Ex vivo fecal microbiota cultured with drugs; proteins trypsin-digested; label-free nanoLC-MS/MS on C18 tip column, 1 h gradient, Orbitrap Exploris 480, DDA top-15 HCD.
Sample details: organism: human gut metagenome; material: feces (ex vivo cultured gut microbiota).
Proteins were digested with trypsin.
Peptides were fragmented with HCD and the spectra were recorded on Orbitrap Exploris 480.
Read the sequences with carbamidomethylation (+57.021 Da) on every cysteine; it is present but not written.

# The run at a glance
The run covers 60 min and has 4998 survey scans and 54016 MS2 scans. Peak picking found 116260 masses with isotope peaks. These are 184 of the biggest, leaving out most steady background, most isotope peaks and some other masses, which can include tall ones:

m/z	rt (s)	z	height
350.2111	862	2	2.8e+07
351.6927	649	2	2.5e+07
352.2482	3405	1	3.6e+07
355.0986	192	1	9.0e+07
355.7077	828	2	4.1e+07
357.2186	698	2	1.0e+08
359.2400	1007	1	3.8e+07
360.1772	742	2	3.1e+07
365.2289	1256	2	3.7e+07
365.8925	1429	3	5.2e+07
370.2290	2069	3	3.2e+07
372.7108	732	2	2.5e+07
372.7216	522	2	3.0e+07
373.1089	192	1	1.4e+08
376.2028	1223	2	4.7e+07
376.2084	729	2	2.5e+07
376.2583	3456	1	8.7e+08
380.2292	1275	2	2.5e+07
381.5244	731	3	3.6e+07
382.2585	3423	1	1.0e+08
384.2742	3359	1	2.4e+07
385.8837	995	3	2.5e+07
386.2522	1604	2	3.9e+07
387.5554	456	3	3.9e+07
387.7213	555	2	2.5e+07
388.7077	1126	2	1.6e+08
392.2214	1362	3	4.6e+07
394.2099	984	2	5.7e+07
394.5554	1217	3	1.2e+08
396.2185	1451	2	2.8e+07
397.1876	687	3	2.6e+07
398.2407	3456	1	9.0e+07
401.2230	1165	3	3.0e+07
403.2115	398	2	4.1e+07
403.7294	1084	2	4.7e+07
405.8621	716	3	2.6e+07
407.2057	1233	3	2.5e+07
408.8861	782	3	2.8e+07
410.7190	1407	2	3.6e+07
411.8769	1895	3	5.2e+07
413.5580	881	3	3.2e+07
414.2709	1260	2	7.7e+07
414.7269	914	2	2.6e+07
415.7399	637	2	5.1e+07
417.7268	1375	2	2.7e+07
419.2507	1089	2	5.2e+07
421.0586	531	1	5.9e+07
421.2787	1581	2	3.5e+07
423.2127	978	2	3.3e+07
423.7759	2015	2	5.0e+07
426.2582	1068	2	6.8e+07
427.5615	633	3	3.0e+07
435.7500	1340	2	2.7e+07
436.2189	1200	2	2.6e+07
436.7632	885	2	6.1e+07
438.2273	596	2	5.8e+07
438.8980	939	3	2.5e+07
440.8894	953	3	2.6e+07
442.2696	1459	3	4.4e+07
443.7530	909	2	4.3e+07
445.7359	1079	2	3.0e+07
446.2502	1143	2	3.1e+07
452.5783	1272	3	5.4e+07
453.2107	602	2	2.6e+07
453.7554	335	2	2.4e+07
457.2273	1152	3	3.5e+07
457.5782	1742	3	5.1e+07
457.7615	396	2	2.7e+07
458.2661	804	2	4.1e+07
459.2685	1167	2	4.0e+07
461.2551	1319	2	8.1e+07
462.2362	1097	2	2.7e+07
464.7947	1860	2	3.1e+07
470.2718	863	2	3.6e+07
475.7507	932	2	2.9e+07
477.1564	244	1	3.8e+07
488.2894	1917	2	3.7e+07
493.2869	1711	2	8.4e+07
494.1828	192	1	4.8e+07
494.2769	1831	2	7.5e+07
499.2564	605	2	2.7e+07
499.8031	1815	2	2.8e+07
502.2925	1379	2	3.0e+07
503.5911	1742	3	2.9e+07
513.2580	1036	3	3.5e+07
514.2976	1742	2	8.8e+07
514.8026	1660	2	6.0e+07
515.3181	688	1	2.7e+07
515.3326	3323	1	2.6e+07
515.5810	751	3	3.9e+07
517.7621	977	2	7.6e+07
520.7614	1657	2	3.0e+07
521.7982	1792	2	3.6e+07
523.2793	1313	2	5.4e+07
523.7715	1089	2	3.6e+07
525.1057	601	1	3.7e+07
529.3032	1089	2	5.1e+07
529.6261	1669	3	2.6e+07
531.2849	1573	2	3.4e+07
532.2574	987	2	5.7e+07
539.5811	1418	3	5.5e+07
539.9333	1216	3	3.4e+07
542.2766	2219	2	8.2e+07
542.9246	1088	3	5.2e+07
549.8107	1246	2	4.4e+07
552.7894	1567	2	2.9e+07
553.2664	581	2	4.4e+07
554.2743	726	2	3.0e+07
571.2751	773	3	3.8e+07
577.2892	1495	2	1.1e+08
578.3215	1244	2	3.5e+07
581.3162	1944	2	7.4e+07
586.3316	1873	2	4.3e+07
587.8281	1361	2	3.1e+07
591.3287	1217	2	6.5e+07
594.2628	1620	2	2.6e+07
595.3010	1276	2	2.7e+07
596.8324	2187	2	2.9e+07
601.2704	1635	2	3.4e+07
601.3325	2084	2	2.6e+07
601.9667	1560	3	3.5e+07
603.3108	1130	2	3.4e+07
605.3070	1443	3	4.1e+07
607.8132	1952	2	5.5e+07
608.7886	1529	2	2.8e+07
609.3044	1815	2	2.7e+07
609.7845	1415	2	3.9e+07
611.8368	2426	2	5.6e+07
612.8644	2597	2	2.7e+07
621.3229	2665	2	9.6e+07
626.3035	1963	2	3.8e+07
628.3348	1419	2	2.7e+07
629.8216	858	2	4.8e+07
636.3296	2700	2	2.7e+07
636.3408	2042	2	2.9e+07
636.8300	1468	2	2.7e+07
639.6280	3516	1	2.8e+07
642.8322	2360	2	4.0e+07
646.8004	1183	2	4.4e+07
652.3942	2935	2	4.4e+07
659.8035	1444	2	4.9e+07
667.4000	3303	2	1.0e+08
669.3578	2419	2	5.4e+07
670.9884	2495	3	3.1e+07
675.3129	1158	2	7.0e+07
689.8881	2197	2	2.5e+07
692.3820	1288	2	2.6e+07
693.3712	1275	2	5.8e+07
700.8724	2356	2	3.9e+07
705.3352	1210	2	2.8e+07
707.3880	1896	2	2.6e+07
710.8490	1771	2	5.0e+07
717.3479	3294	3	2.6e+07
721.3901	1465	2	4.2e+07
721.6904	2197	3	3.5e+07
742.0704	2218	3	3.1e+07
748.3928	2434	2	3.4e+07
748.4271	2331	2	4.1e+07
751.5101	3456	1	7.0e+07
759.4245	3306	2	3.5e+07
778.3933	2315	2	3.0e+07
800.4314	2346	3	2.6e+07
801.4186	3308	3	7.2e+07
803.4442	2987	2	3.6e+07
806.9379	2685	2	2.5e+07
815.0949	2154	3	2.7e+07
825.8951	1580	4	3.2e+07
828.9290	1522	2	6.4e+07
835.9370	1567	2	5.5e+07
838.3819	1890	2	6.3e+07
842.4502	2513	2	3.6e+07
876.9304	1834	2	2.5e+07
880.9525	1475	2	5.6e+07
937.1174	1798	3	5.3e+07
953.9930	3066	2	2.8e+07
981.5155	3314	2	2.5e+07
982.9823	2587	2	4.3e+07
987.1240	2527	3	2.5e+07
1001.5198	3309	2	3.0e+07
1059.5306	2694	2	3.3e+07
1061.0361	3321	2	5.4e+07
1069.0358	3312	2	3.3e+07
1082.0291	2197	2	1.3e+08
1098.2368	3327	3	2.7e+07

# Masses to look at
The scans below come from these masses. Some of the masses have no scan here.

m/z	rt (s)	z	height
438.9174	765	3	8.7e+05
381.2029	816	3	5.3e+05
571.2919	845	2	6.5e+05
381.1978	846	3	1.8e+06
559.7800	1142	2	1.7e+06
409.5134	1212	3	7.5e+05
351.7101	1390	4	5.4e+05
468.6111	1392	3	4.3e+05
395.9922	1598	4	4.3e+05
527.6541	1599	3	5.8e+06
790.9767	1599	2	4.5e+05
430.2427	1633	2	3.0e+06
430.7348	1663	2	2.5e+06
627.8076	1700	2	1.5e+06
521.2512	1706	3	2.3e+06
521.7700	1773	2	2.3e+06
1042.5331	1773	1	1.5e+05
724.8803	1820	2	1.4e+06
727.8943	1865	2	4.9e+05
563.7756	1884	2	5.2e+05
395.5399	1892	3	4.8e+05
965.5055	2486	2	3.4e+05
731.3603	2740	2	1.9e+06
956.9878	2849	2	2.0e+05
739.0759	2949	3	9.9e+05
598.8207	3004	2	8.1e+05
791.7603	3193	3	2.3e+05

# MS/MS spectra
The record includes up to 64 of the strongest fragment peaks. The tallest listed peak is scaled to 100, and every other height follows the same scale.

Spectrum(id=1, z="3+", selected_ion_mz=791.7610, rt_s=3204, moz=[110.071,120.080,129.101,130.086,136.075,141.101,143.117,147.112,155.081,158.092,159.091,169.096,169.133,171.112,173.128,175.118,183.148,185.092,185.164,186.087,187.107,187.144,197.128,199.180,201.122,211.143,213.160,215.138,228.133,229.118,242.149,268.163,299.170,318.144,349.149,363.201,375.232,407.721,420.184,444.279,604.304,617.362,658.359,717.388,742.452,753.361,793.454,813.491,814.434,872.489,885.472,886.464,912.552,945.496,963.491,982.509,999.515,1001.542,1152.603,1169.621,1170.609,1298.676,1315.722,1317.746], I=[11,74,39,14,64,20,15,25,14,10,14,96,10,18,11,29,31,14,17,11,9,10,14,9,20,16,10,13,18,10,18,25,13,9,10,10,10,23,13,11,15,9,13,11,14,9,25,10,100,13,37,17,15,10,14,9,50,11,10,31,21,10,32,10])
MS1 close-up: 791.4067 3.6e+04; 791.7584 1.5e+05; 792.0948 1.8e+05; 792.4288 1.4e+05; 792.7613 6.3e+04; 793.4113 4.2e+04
Fragment annotation:
| m/z | ion |
|---|---|
| 814.434 | y(7) |
| 136.075 | Imm-Y |
| 999.515 | y(9) |
| 885.472 | y(8) |
| 1169.621 | y(11) |
| 175.118 | y(1) |
| 268.163 | int GPI |
| 407.721 | y(7)^2 |
| 171.112 | b(2) |
| 228.133 | b(3) |
| 604.304 | y(5) |
| 143.117 | a(2) |
| 963.491 | b(10) |
| 299.170 | int LQG |
| 717.388 | y(6) |
| 349.149 | int GGYA |
| 158.092 | y(1)-NH3 |
| 1152.603 | y(11)-NH3 |
| 375.232 | y(3) |
| 318.144 | int YGP |
| 753.361 | b(8) |
Proposed peptides: {"LGGYAAYGPILQGLNAPINDLSR": "98%"}

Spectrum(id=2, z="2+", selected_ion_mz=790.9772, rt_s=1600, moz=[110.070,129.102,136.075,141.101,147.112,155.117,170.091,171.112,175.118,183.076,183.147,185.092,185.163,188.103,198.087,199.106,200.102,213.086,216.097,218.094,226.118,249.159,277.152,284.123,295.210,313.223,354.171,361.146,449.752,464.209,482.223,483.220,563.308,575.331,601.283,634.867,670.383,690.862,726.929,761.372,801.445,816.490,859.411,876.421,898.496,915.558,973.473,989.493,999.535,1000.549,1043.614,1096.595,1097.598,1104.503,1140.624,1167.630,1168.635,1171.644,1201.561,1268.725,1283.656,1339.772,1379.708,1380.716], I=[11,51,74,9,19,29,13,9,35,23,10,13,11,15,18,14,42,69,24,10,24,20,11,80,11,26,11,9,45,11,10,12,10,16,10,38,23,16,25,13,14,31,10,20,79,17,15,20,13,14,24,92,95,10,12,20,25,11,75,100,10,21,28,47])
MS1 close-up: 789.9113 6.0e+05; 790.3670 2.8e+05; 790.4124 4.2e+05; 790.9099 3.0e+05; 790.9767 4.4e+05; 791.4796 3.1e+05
Fragment annotation:
| m/z | ion |
|---|---|
| 1268.725 | y(11) |
| 129.102 | y(1)-H2O |
| 634.867 | y(11)^2 |
| 816.490 | y(7) |
| 313.223 | b(3) |
| 726.929 | y(13)^2 |
| 1043.614 | y(9) |
| 670.383 | y(12)^2 |
| 1339.772 | y(12) |
| 147.112 | y(1) |
| 915.558 | y(8) |
| 295.210 | b(3)-H2O |
Proposed peptides: {"KLAPQQVSAEILRK": "99%"}

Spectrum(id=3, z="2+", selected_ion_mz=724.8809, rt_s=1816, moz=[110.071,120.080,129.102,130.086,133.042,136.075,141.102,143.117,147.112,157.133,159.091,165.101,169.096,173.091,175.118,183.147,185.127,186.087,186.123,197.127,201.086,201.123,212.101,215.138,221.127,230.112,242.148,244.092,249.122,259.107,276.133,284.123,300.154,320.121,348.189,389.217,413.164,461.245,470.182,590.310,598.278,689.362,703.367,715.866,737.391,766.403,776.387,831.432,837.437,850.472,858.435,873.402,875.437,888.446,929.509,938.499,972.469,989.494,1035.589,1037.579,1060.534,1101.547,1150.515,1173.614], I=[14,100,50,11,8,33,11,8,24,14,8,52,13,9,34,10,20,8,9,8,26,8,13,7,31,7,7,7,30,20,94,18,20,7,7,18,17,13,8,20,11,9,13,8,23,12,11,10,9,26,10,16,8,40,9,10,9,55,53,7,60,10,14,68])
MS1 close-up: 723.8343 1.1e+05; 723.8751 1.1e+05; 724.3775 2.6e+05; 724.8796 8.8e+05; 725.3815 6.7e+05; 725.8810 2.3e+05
Fragment annotation:
| m/z | ion |
|---|---|
| 120.080 | Imm-F |
| 129.102 | y(1)-H2O |
| 136.075 | Imm-Y |
| 221.127 | a(2) |
| 249.122 | b(2) |
| 147.112 | y(1) |
| 766.403 | y(7) |
| 130.086 | y(1)-NH3 |
| 1101.547 | y(10) |
| 837.437 | y(8) |
| 715.866 | prec-H2O^2 |
| 348.189 | b(3) |
Proposed peptides: {"TFVYTAAGYTQVK": "70%"}

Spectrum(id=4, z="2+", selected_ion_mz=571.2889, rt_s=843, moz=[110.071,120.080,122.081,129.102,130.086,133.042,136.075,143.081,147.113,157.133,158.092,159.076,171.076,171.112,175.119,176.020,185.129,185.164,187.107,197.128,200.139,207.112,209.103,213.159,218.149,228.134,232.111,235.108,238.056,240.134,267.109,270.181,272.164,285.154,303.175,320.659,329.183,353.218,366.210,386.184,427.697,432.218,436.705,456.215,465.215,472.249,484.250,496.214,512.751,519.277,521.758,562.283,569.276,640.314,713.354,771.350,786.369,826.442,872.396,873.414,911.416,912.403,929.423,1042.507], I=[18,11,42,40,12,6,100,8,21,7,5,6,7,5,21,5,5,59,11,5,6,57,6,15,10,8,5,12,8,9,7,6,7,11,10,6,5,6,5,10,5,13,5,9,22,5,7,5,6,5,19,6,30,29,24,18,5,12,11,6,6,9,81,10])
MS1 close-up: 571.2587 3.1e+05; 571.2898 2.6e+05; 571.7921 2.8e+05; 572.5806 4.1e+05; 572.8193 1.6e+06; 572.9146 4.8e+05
Fragment annotation:
| m/z | ion |
|---|---|
| 929.423 | y(9) |
| 185.164 | a(2) |
| 569.276 | y(5) |
| 640.314 | y(6) |
| 465.215 | y(9)^2 |
| 175.119 | y(1) |
| 521.758 | y(10)^2 |
| 110.071 | Imm-H |
| 771.350 | y(7) |
| 213.159 | b(2) |
| 432.218 | y(4) |
| 872.396 | y(8) |
| 386.184 | y(7)^2 |
| 1042.507 | y(10) |
| 303.175 | y(3) |
| 456.215 | y(9)-H2O^2 |
| 912.403 | y(9)-NH3 |
| 267.109 | int HE |
| 353.218 | b(4)-H2O |
| 320.659 | y(6)^2 |
| 159.076 | int GT |
| 270.181 | b(3) |
| 512.751 | y(10)-H2O^2 |
| 911.416 | y(9)-H2O |
| 209.103 | int AH |
| 562.283 | prec-H2O^2 |
| 436.705 | y(8)^2 |
| 171.112 | int LG |
| 158.092 | y(1)-NH3 |
| 427.697 | y(8)-H2O^2 |
Proposed peptides: {"VLGTMAHEAGR": "90%"}

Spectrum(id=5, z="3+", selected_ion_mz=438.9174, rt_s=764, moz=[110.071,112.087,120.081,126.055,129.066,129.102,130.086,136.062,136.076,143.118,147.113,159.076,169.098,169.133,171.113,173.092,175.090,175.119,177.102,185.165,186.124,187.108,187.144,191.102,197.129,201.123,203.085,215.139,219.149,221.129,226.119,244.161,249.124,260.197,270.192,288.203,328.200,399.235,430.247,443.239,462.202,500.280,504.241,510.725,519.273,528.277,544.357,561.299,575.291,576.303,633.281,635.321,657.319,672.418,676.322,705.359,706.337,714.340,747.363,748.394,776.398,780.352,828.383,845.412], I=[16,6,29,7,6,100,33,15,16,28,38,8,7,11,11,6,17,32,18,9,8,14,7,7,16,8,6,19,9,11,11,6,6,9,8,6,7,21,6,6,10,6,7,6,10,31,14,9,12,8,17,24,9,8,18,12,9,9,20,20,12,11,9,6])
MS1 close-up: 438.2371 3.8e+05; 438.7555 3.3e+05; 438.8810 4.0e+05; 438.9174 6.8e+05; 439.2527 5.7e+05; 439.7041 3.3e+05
Fragment annotation:
| m/z | ion |
|---|---|
| 129.102 | y(1)-H2O |
| 147.113 | y(1) |
| 130.086 | y(1)-NH3 |
| 528.277 | b(4) |
| 399.235 | b(3) |
| 519.273 | b(9)-H2O^2 |
| 714.340 | b(6) |
| 828.383 | b(7) |
| 657.319 | b(5) |
| 260.197 | y(2) |
| 270.192 | b(2) |
| 576.303 | b(10)-NH3^2 |
| 500.280 | a(4) |
| 112.087 | Imm-R-NH3 |
Proposed peptides: {"RLEEEGNKVLK": "99%"}

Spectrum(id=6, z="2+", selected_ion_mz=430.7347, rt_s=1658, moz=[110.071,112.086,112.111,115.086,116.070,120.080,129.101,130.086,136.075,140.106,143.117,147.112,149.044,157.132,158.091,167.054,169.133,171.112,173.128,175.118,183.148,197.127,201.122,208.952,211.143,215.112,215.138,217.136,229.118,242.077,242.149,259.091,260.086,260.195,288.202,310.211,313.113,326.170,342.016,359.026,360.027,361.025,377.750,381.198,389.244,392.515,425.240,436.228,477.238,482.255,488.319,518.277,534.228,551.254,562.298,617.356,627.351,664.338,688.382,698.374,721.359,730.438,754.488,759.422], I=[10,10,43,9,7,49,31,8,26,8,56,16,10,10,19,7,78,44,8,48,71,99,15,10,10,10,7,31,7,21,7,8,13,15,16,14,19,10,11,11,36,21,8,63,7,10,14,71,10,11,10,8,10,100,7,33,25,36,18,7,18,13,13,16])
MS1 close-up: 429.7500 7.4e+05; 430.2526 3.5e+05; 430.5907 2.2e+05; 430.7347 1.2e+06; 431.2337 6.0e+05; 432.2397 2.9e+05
Fragment annotation:
| m/z | ion |
|---|---|
| 551.254 | y(4) |
| 197.127 | b(2) |
| 169.133 | a(2) |
| 183.148 | int PL-CO |
| 436.228 | y(3) |
| 381.198 | y(6)^2 |
| 120.080 | Imm-F |
| 175.118 | y(1) |
| 664.338 | y(5) |
| 158.091 | y(1)-NH3 |
| 201.122 | int LN[+0.9840]-CO |
| 310.211 | b(3) |
| 425.240 | b(4) |
| 112.086 | Imm-R-NH3 |
| 534.228 | y(4)-NH3 |
| 211.143 | int PL |
| 326.170 | int PLN[+0.9840] |
| 229.118 | int LN[+0.9840] |
Proposed peptides: {"VPLN[+0.9840]NFR": "98%"}

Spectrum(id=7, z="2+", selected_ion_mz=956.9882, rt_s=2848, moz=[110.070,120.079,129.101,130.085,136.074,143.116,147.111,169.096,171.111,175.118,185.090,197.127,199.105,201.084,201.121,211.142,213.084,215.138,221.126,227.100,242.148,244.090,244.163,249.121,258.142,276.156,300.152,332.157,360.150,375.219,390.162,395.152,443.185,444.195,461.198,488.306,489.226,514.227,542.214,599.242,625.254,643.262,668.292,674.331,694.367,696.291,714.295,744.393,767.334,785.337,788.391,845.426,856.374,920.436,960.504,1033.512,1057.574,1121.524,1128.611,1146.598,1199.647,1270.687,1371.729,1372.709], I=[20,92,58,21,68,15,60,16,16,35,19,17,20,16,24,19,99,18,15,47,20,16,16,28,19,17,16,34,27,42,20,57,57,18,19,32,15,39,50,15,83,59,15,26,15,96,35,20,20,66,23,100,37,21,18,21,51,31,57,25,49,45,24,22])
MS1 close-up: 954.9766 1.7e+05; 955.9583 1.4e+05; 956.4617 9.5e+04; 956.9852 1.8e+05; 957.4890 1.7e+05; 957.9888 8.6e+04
Fragment annotation:
| m/z | ion |
|---|---|
| 845.426 | y(8) |
| 213.084 | int PD |
| 696.291 | b(7)-H2O |
| 120.079 | Imm-F |
| 625.254 | b(6)-H2O |
| 785.337 | b(8) |
| 147.111 | y(1) |
| 643.262 | b(6) |
| 129.101 | y(1)-H2O |
| 1128.611 | y(11) |
| 395.152 | b(4) |
| 1057.574 | y(10) |
| 542.214 | b(5) |
| 1199.647 | y(12) |
| 1270.687 | y(13) |
| 375.219 | y(3) |
| 514.227 | a(5) |
| 856.374 | b(9) |
| 714.295 | b(7) |
| 488.306 | y(4) |
| 249.121 | int FT |
| 360.150 | int PDF |
| 1371.729 | y(14) |
| 130.085 | y(1)-NH3 |
| 767.334 | b(8)-H2O |
| 242.148 | int AAV |
| 258.142 | y(2)-H2O |
| 461.198 | int PDFT |
| 185.090 | int PD-CO |
| 276.156 | y(2) |
| 169.096 | int AP |
| 171.111 | int AV |
| 300.152 | int GEI |
| 221.126 | int FT-CO |
| 143.116 | int AV-CO |
Proposed peptides: {"[-17.0265]-QAPDFTAAAVLGNGEIVEK": "99%"}

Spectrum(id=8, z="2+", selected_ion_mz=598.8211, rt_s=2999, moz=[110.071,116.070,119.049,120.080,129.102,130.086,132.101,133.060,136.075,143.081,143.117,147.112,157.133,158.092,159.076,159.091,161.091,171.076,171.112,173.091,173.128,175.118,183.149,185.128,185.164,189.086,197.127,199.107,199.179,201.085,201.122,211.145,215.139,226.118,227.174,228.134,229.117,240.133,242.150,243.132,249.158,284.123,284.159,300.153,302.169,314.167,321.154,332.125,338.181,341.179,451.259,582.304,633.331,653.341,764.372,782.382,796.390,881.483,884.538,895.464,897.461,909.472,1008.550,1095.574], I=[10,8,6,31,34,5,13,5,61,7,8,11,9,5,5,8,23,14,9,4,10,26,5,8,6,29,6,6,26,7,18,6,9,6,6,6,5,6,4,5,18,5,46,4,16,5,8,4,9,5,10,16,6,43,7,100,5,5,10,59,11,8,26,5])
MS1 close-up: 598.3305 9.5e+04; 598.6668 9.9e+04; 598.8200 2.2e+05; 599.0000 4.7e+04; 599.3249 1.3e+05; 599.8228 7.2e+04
Fragment annotation:
| m/z | ion |
|---|---|
| 782.382 | y(6) |
| 136.075 | Imm-Y |
| 895.464 | y(7) |
| 284.159 | b(3)-H2O |
| 653.341 | y(5) |
| 189.086 | b(2) |
| 1008.550 | y(8) |
| 175.118 | y(1) |
| 199.179 | int LI-CO |
| 161.091 | a(2) |
| 201.122 | int SL |
| 582.304 | y(4) |
| 302.169 | b(3) |
| 171.076 | b(2)-H2O |
| 173.128 | int SL-CO |
| 451.259 | y(3) |
| 215.139 | int IE-CO |
| 338.181 | y(2) |
| 321.154 | y(2)-NH3 |
| 764.372 | y(6)-H2O |
| 201.085 | int EA |
| 227.174 | int LI |
| 158.092 | y(1)-NH3 |
| 1095.574 | y(9) |
| 243.132 | int IE |
| 314.167 | int IEA |
| 332.125 | int EAM |
| 173.091 | int EA-CO |
Proposed peptides: {"TSLIEAMLYR": "99%"}

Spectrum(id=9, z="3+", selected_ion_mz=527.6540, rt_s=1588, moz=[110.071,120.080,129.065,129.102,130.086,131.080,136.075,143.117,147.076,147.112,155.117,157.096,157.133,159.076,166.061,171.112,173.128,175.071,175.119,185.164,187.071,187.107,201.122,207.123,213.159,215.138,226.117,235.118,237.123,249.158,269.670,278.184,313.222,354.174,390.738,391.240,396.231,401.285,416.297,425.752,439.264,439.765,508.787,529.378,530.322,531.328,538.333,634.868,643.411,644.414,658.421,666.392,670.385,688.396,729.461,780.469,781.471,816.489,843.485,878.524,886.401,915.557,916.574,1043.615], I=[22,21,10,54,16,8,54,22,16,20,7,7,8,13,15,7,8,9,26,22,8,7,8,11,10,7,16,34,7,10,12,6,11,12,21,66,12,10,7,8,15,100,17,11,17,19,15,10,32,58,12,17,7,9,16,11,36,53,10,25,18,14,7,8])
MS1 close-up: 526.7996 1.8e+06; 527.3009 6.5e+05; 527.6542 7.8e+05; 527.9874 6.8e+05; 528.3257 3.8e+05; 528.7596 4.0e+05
Same neutral mass as scan 2, at another charge and at about the same time. Recurring here: that scan's b(3), y(1), y(7), y(8), y(9), y(11)^2 and y(12)^2.
Fragment annotation:
| m/z | ion |
|---|---|
| 129.102 | y(1)-H2O |
| 816.489 | y(7) |
| 147.112 | y(1) |
| 666.392 | b(6) |
| 130.086 | y(1)-NH3 |
| 729.461 | y(6) |
| 538.333 | b(5) |
| 915.557 | y(8) |
| 658.421 | y(5) |
| 269.670 | b(5)^2 |
| 313.222 | b(3) |
| 529.378 | y(4) |
| 634.868 | y(11)^2 |
| 1043.615 | y(9) |
| 416.297 | y(3) |
| 670.385 | y(12)^2 |
Proposed peptides: {"KLAPQQVSAEILRK": "99%"}

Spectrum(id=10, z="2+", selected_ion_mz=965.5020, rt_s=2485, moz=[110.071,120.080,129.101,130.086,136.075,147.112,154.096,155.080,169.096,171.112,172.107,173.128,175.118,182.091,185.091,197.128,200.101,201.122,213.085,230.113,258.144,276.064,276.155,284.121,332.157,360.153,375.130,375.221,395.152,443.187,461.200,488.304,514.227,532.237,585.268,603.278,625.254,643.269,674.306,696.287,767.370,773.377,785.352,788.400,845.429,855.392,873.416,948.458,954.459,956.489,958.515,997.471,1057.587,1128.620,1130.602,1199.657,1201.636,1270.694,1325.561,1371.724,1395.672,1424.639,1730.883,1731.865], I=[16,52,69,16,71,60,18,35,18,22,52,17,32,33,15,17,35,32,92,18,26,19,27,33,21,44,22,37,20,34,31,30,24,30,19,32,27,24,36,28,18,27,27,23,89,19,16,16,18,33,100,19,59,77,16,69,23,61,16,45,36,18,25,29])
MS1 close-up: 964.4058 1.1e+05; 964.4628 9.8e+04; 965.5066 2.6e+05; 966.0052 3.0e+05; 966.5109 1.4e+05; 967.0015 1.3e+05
Compared with scan 7, the neutral mass is about 17.03 Da heavier. Recurring here: that scan's y(3), y(4), y(8), y(10), y(11), y(12), y(13) and y(14). Shifted by that mass: that scan's b(9) to 873.416.
Fragment annotation:
| m/z | ion |
|---|---|
| 958.515 | y(9) |
| 213.085 | int PD |
| 845.429 | y(8) |
| 1128.620 | y(11) |
| 129.101 | y(1)-H2O |
| 1199.657 | y(12) |
| 1270.694 | y(13) |
| 147.112 | y(1) |
| 1057.587 | y(10) |
| 172.107 | a(2) |
| 120.080 | Imm-F |
| 1371.724 | y(14) |
| 360.153 | int PDF |
| 375.221 | y(3) |
| 200.101 | b(2) |
| 182.091 | b(2)-H2O |
| 284.121 | int APD |
| 956.489 | prec-H2O^2 |
| 603.278 | int PDFTAA |
| 461.200 | int PDFT |
| 488.304 | y(4) |
| 532.237 | int PDFTA |
| 276.155 | y(2) |
| 785.352 | b(8)-NH3 |
| 258.144 | y(2)-H2O |
| 1730.883 | y(17) |
| 643.269 | b(6)-NH3 |
| 788.400 | y(7) |
| 171.112 | int AV |
| 395.152 | b(4)-NH3 |
| 855.392 | b(9)-H2O |
| 954.459 | b(10)-H2O |
| 169.096 | int AP |
| 873.416 | b(9) |
| 130.086 | y(1)-NH3 |
| 185.091 | int PD-CO |
Proposed peptides: {"QAPDFTAAAVLGNGEIVEK": "99%"}

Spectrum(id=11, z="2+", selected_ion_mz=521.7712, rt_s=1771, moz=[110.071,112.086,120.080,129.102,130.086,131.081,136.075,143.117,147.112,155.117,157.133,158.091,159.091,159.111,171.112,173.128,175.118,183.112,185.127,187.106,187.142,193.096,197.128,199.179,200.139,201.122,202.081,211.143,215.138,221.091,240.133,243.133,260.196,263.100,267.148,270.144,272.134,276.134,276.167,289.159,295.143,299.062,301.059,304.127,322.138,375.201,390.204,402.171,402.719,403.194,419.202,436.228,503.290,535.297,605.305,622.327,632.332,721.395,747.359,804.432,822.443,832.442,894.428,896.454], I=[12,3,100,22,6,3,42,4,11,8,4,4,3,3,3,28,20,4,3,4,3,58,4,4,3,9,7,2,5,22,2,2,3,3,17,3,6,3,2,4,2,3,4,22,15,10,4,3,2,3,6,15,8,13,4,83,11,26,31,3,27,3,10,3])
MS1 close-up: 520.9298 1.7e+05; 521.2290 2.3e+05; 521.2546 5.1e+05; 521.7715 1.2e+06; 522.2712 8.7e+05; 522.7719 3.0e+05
Fragment annotation:
| m/z | ion |
|---|---|
| 120.080 | Imm-F |
| 622.327 | y(5) |
| 193.096 | a(2) |
| 136.075 | Imm-Y |
| 173.128 | int TV-CO |
| 822.443 | y(7) |
| 721.395 | y(6) |
| 304.127 | b(3)-H2O |
| 221.091 | b(2) |
| 175.118 | y(1) |
| 322.138 | b(3) |
| 436.228 | y(3) |
| 535.297 | y(4) |
| 201.122 | int TV |
| 419.202 | y(3)-NH3 |
| 272.134 | y(2)-NH3 |
| 187.106 | int VS |
| 289.159 | y(2) |
| 183.112 | int TV-H2O |
| 158.091 | y(1)-NH3 |
| 605.305 | y(5)-NH3 |
| 112.086 | Imm-R-NH3 |
| 403.194 | b(4)-H2O |
| 159.111 | int VS-CO |
| 804.432 | y(7)-H2O |
| 402.719 | y(7)-H2O^2 |
Proposed peptides: {"GYTVSVFNR": "99%"}

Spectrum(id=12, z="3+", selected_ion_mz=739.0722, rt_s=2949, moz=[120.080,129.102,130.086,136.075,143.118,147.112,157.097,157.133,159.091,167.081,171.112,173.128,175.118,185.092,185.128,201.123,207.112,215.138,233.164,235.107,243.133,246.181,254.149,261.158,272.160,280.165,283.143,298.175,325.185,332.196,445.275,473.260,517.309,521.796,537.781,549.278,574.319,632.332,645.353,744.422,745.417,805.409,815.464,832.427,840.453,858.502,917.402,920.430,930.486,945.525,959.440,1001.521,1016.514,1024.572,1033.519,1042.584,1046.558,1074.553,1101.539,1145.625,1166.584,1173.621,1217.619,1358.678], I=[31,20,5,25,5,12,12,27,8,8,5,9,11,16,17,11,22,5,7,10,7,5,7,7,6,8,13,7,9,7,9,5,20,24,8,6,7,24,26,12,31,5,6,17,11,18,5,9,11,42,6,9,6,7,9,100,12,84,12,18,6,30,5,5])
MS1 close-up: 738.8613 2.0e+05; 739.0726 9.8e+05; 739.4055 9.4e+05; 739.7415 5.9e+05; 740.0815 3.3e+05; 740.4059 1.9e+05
Fragment annotation:
| m/z | ion |
|---|---|
| 1042.584 | y(9) |
| 1074.553 | b(10) |
| 120.080 | Imm-F |
| 745.417 | y(6) |
| 1173.621 | b(11) |
| 521.796 | y(9)^2 |
| 632.332 | y(5) |
| 207.112 | a(2) |
| 517.309 | y(4) |
| 858.502 | y(7) |
| 1145.625 | a(11) |
| 832.427 | b(8) |
| 185.092 | int PS |
| 1046.558 | a(10) |
| 157.097 | int PS-CO |
| 175.118 | y(1) |
| 201.123 | int SL |
| 235.107 | b(2) |
| 173.128 | int SL-CO |
| 167.081 | int PS-H2O |
| 537.781 | b(10)^2 |
| 280.165 | int PSL-H2O |
| 298.175 | int PSL |
| 243.133 | int LE |
| 1024.572 | y(9)-H2O |
| 549.278 | b(5) |
| 473.260 | b(9)^2 |
| 215.138 | int LE-CO |
Proposed peptides: {"SFASRPSVLEVPSLLDTQLR": "99%"}
Another precursor seems to contribute: ALSAVESAKEDIADAVAEAQVK, charge 3, m/z 739.05; its peaks: y(1) 147.112, b(2) 185.128, y(2) 246.181, b(3) 272.160, y(4) 445.275, y(5) 574.319, y(6) 645.353, y(7) 744.422, y(8) 815.464, y(9) 930.486, y(10) 1001.521, b(11) 1101.539, y(13) 1358.678

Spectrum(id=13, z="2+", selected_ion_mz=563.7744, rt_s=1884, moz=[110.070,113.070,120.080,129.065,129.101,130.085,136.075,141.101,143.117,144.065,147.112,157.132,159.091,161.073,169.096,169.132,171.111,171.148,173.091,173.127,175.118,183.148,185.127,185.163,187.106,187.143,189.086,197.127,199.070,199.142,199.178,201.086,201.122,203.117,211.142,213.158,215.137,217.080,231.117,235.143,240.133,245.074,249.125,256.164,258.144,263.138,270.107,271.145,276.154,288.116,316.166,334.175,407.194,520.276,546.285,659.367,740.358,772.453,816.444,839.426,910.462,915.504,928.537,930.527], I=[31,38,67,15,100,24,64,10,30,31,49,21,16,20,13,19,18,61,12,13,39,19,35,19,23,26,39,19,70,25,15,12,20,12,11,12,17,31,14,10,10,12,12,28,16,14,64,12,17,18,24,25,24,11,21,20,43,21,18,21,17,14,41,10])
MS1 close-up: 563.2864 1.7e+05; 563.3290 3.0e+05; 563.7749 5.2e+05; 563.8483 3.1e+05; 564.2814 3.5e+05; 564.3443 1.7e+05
Fragment annotation:
| m/z | ion |
|---|---|
| 129.101 | y(1)-H2O |
| 199.070 | b(2)-H2O |
| 136.075 | Imm-Y |
| 270.107 | b(3)-H2O |
| 147.112 | y(1) |
| 740.358 | y(6) |
| 189.086 | a(2) |
| 217.080 | b(2) |
| 334.175 | int GYL |
| 407.194 | y(3) |
| 130.085 | y(1)-NH3 |
| 839.426 | y(7) |
| 288.116 | b(3) |
| 276.154 | y(2) |
| 910.462 | y(8) |
| 258.144 | y(2)-H2O |
| 520.276 | y(4) |
Proposed peptides: {"DTAVGYLMEK": "99%"}

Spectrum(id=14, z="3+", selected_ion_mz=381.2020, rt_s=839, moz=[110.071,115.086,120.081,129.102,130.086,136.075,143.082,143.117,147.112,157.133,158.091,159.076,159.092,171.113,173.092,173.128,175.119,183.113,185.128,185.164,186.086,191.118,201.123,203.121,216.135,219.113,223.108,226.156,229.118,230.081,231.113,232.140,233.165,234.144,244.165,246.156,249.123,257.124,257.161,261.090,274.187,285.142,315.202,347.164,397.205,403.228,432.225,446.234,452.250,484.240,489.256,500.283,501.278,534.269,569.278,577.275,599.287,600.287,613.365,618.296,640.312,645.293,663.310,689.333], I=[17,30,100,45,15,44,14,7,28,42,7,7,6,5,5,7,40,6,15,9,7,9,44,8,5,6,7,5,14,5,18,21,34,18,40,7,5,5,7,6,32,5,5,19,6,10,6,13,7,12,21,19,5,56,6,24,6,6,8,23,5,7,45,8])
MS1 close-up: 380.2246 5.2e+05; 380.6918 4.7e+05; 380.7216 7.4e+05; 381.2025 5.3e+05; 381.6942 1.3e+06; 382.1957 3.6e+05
The same neutral mass as scan 4, at another charge and at about the same time. The peaks in common include that scan's y(1), y(4), y(5) and y(6).
Fragment annotation:
| m/z | ion |
|---|---|
| 175.119 | y(1) |
| 232.140 | y(2) |
| 110.071 | Imm-H |
| 484.240 | b(10)^2 |
| 185.164 | a(2) |
| 158.091 | y(1)-NH3 |
| 432.225 | y(4) |
| 569.278 | y(5) |
| 640.312 | y(6) |
| 285.142 | y(5)^2 |
Proposed peptides: {"VLGTMAHEAGR": "85%"}

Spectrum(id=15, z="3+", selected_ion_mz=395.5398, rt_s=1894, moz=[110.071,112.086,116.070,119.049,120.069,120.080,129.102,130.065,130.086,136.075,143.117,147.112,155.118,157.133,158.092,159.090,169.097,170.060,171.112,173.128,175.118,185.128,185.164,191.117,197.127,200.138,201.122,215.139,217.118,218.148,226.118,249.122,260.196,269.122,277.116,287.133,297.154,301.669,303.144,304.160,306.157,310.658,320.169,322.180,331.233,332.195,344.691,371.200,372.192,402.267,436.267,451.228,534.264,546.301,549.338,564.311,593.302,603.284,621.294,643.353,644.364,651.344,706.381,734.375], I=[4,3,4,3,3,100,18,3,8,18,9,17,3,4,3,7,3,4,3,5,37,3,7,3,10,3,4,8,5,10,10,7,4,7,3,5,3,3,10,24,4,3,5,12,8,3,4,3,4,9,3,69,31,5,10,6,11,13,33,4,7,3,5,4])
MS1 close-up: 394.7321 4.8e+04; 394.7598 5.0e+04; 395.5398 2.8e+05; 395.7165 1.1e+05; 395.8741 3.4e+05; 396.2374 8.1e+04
Fragment annotation:
| m/z | ion |
|---|---|
| 120.080 | Imm-F |
| 451.228 | y(3) |
| 175.118 | y(1) |
| 621.294 | b(5) |
| 534.264 | b(4) |
| 304.160 | y(2) |
| 136.075 | Imm-Y |
| 603.284 | b(5)-H2O |
| 593.302 | a(5) |
| 303.144 | b(2)-NH3 |
| 226.118 | y(3)^2 |
| 249.122 | int FE-CO |
| 564.311 | y(4) |
| 173.128 | int SL-CO |
| 287.133 | y(2)-NH3 |
| 706.381 | a(6) |
| 546.301 | y(4)-H2O |
| 320.169 | b(2) |
| 734.375 | b(6) |
| 201.122 | int SL |
| 158.092 | y(1)-NH3 |
| 112.086 | Imm-R-NH3 |
| 277.116 | int FE |
| 651.344 | y(5) |
| 371.200 | int RVD |
Proposed peptides: {"YRVDSLFER": "99%"}

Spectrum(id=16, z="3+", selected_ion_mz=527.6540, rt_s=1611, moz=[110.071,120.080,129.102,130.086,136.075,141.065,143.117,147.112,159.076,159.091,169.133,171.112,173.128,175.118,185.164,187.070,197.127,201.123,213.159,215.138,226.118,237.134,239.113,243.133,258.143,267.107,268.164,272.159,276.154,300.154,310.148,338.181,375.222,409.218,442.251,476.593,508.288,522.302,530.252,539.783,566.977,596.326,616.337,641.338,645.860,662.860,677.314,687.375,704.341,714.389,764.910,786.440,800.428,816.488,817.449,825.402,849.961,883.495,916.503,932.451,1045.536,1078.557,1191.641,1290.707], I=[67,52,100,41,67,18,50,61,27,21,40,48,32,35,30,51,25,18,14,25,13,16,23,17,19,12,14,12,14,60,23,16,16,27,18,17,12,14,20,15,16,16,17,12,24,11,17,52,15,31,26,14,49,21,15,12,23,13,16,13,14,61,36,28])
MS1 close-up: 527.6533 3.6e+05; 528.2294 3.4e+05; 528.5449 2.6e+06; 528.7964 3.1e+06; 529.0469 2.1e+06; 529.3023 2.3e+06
Fragment annotation:
| m/z | ion |
|---|---|
| 129.102 | y(1)-H2O |
| 147.112 | y(1) |
| 130.086 | y(1)-NH3 |
| 197.127 | b(4)-NH3^2 |
| 816.488 | y(7) |
Proposed peptides: {"KLAPQQVSAEILRK": "60%"}
Another precursor seems to contribute: LGELVATHVIPRPHTDVEK, charge 4, m/z 528.55; its peaks: b(2) 171.112, y(2) 276.154, b(3) 300.154, y(3) 375.222, y(9) 1078.557, y(10) 1191.641

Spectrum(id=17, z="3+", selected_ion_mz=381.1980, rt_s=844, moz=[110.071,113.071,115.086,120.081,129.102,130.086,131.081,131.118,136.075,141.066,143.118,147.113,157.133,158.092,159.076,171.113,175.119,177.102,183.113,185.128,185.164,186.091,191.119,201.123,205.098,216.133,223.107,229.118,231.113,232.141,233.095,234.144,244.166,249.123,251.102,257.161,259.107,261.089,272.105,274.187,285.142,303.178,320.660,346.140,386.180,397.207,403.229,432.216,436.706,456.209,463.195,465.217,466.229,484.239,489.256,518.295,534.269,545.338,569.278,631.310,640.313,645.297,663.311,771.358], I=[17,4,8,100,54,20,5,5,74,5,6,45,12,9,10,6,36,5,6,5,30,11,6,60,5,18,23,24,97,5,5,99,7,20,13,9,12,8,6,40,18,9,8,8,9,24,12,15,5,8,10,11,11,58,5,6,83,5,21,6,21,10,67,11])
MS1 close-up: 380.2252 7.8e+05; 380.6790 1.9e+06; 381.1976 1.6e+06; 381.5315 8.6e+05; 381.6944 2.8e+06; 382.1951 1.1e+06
Same neutral mass as scan 4, in a different charge state and at about the same time. Shared peaks include scan 4's y(4), y(5), y(6), y(6)^2, y(7), y(7)^2, y(8)^2 and y(9)^2.
Fragment annotation:
| m/z | ion |
|---|---|
| 484.239 | b(10)^2 |
| 175.119 | y(1) |
| 185.164 | a(2) |
| 640.313 | y(6) |
| 569.278 | y(5) |
| 285.142 | y(5)^2 |
| 110.071 | Imm-H |
| 432.216 | y(4) |
| 771.358 | y(7) |
| 465.217 | y(9)^2 |
| 158.092 | y(1)-NH3 |
| 303.178 | y(3) |
| 386.180 | y(7)^2 |
| 320.660 | y(6)^2 |
| 456.209 | y(9)-H2O^2 |
| 232.141 | y(2) |
| 436.706 | y(8)^2 |
Proposed peptides: {"VLGTMAHEAGR": "99%"}

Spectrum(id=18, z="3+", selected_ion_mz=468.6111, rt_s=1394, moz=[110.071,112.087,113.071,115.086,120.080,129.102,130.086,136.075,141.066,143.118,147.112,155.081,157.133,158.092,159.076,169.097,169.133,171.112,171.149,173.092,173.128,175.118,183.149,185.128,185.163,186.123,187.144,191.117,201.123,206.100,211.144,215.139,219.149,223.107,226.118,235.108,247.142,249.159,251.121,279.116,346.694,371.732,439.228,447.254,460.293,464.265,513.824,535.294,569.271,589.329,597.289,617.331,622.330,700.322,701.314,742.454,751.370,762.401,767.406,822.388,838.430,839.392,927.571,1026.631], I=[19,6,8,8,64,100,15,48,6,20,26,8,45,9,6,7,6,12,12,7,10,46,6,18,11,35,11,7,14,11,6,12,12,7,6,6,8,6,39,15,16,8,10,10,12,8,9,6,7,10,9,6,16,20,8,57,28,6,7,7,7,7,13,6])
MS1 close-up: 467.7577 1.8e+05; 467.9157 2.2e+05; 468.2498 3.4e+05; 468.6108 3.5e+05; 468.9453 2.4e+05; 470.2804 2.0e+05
Fragment annotation:
| m/z | ion |
|---|---|
| 120.080 | Imm-F |
| 742.454 | y(7) |
| 175.118 | y(1) |
| 251.121 | a(2) |
| 279.116 | b(2) |
| 927.571 | y(9) |
| 513.824 | y(10)^2 |
| 158.092 | y(1)-NH3 |
| 371.732 | y(7)^2 |
| 1026.631 | y(10) |
| 112.087 | Imm-R-NH3 |
Proposed peptides: {"MFVVGKPTIAGKR": "90%"}

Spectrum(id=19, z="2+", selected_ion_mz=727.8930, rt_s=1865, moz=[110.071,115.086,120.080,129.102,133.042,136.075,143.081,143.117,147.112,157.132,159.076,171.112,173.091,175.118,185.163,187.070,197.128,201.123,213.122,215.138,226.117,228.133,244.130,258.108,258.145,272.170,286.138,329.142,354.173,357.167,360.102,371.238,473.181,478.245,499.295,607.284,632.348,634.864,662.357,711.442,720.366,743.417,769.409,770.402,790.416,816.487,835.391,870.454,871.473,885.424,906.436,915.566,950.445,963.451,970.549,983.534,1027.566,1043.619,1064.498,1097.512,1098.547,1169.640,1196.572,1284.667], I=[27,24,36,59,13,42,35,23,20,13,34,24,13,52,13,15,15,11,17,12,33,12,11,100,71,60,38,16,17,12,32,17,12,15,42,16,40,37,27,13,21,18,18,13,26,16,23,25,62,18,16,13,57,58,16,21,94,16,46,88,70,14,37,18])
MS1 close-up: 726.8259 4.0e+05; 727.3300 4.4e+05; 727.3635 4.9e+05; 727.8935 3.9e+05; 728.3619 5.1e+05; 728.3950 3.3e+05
Fragment annotation:
| m/z | ion |
|---|---|
| 1027.566 | y(9) |
| 258.145 | a(3) |
| 871.473 | y(7) |
| 272.170 | y(2) |
| 175.118 | y(1) |
| 286.138 | b(3) |
| 171.112 | b(2) |
| 143.117 | a(2) |
| 743.417 | y(6) |
| 1284.667 | y(12) |
| 371.238 | y(3) |
| 329.142 | int ADAA |
| 970.549 | y(8) |
| 1169.640 | y(11) |
| 133.042 | Imm-C(cam) |
| 228.133 | int AGV |
Proposed peptides: {"VADAAGVQCVLVPR": "99%"}
Another precursor seems to contribute: AADMTGADIEAMTR, charge 2, m/z 726.83; its peaks: b(2) 143.081, b(3) 258.108, y(4) 478.245, y(5) 607.284, y(6) 720.366, y(7) 835.391, y(8) 906.436, y(9) 963.451, y(10) 1064.498

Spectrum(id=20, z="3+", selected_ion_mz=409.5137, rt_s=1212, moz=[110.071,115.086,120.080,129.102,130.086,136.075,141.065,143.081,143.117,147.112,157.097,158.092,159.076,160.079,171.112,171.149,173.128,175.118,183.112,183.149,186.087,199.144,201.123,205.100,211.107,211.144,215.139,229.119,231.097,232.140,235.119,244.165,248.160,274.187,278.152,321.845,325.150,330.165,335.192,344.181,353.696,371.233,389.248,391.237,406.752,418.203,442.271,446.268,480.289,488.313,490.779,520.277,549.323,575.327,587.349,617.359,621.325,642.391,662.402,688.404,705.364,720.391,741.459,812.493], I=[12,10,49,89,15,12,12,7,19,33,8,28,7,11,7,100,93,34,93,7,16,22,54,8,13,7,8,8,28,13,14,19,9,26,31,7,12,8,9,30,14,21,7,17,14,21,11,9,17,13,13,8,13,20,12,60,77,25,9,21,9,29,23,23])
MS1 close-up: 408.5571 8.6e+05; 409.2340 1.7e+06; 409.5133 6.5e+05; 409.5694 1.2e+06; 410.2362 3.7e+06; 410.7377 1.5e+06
Fragment annotation:
| m/z | ion |
|---|---|
| 120.080 | Imm-F |
| 175.118 | y(1) |
| 158.092 | y(1)-NH3 |
| 231.097 | b(2) |
| 418.203 | y(4) |
| 232.140 | y(2) |
| 110.071 | Imm-H |
Proposed peptides: {"TEHM[+15.9949]FFGEGR": "90%"}

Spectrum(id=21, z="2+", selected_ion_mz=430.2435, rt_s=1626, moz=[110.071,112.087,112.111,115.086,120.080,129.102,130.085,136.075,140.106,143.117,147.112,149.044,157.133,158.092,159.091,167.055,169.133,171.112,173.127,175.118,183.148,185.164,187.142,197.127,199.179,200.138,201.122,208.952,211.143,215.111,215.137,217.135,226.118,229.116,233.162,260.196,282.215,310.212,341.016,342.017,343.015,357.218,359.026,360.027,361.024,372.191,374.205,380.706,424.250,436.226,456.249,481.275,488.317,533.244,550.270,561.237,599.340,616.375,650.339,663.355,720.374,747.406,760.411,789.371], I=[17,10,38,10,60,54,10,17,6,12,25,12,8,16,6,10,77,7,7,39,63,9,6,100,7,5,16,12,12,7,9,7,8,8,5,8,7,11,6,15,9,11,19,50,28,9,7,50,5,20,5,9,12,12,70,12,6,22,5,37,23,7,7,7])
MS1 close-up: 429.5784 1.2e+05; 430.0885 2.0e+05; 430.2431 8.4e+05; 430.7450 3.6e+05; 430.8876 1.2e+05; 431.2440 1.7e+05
Against scan 6, this peptide measures about 0.98 Da lighter. The peaks in common include scan 6's b(2), b(3), y(1) and y(3). Shifted by that mass, divided by the ion's charge: that scan's b(4) to 424.250, y(4) to 550.270, y(5) to 663.355, y(6)^2 to 380.706.
Fragment annotation:
| m/z | ion |
|---|---|
| 197.127 | b(2) |
| 169.133 | a(2) |
| 550.270 | y(4) |
| 183.148 | int PL-CO |
| 120.080 | Imm-F |
| 380.706 | y(6)^2 |
| 175.118 | y(1) |
| 663.355 | y(5) |
| 436.226 | y(3) |
| 158.092 | y(1)-NH3 |
| 211.143 | int PL |
| 533.244 | y(4)-NH3 |
| 310.212 | b(3) |
| 112.087 | Imm-R-NH3 |
| 372.191 | y(6)-NH3^2 |
| 282.215 | a(3) |
| 760.411 | y(6) |
| 424.250 | b(4) |
Proposed peptides: {"VPLNNFR": "98%"}

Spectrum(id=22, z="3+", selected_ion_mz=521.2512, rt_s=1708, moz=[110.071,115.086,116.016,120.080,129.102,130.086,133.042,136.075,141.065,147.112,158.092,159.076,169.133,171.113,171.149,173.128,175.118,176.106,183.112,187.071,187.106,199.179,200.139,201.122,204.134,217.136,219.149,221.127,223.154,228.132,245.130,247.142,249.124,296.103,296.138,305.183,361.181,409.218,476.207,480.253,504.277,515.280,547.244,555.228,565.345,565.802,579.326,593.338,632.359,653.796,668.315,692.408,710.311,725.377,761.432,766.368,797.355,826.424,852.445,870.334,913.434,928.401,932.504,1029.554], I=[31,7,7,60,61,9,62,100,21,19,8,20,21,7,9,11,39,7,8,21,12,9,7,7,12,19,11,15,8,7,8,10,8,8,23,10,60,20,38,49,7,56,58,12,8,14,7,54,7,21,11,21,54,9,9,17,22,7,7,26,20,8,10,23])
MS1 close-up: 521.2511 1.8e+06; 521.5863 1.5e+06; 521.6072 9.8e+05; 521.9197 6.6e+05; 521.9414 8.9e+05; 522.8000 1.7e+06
Fragment annotation:
| m/z | ion |
|---|---|
| 136.075 | Imm-Y |
| 133.042 | Imm-C(cam) |
| 361.181 | y(3) |
| 547.244 | y(5) |
| 593.338 | b(6) |
| 710.311 | y(6) |
| 480.253 | b(5) |
| 175.118 | y(1) |
| 476.207 | y(4) |
| 110.071 | Imm-H |
| 870.334 | y(7) |
| 296.138 | b(3) |
| 187.071 | int AD |
| 692.408 | b(7) |
| 141.065 | b(2)-H2O |
| 409.218 | b(4) |
| 159.076 | b(2) |
| 158.092 | y(1)-NH3 |
| 565.345 | a(6) |
| 852.445 | b(8) |
Proposed peptides: {"SAHIALVCYADGER": "99%"}

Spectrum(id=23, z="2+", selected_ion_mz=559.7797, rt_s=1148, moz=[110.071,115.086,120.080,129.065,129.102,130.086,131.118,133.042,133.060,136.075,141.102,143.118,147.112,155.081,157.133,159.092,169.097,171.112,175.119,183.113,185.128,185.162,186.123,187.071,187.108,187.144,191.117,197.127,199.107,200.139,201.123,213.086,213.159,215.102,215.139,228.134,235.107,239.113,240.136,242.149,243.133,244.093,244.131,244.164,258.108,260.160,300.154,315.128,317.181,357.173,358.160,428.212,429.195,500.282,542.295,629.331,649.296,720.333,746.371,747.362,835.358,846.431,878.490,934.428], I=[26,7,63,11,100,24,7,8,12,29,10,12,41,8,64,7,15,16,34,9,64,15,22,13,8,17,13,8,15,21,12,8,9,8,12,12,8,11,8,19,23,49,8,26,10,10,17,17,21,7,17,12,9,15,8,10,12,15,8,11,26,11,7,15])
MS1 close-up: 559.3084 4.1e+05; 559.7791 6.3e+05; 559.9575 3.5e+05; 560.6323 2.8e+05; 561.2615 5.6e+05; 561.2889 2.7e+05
Fragment annotation:
| m/z | ion |
|---|---|
| 129.102 | y(1)-H2O |
| 157.133 | a(2) |
| 185.128 | b(2) |
| 244.093 | int DAG |
| 147.112 | y(1) |
| 835.358 | y(8) |
| 130.086 | y(1)-NH3 |
| 315.128 | int DAGA |
| 934.428 | y(9) |
| 720.333 | y(7) |
| 649.296 | y(6) |
| 133.042 | Imm-C(cam) |
Proposed peptides: {"ALVDAGADCVK": "99%"}

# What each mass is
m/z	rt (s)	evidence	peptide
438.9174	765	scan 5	RLEEEGNKVLK
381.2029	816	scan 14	VLGTMAHEAGR
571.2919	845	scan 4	VLGTMAHEAGR
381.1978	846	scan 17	VLGTMAHEAGR
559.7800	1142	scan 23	ALVDAGADCVK
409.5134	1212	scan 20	TEHM[+15.9949]FFGEGR
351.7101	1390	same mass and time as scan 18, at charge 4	MFVVGKPTIAGKR
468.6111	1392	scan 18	MFVVGKPTIAGKR
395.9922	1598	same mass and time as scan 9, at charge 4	KLAPQQVSAEILRK
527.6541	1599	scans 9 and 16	KLAPQQVSAEILRK
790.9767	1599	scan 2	KLAPQQVSAEILRK
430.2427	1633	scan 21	VPLNNFR
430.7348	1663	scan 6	VPLN[+0.9840]NFR
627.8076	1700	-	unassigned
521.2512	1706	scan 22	SAHIALVCYADGER
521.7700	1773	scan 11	GYTVSVFNR
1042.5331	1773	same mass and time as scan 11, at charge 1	GYTVSVFNR
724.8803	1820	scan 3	TFVYTAAGYTQVK (uncertain)
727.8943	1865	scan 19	VADAAGVQCVLVPR
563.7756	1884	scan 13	DTAVGYLMEK
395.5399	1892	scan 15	YRVDSLFER
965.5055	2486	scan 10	QAPDFTAAAVLGNGEIVEK
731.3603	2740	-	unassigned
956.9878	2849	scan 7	[-17.0265]-QAPDFTAAAVLGNGEIVEK
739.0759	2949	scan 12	SFASRPSVLEVPSLLDTQLR
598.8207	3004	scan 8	TSLIEAMLYR
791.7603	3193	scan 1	LGGYAAYGPILQGLNAPINDLSR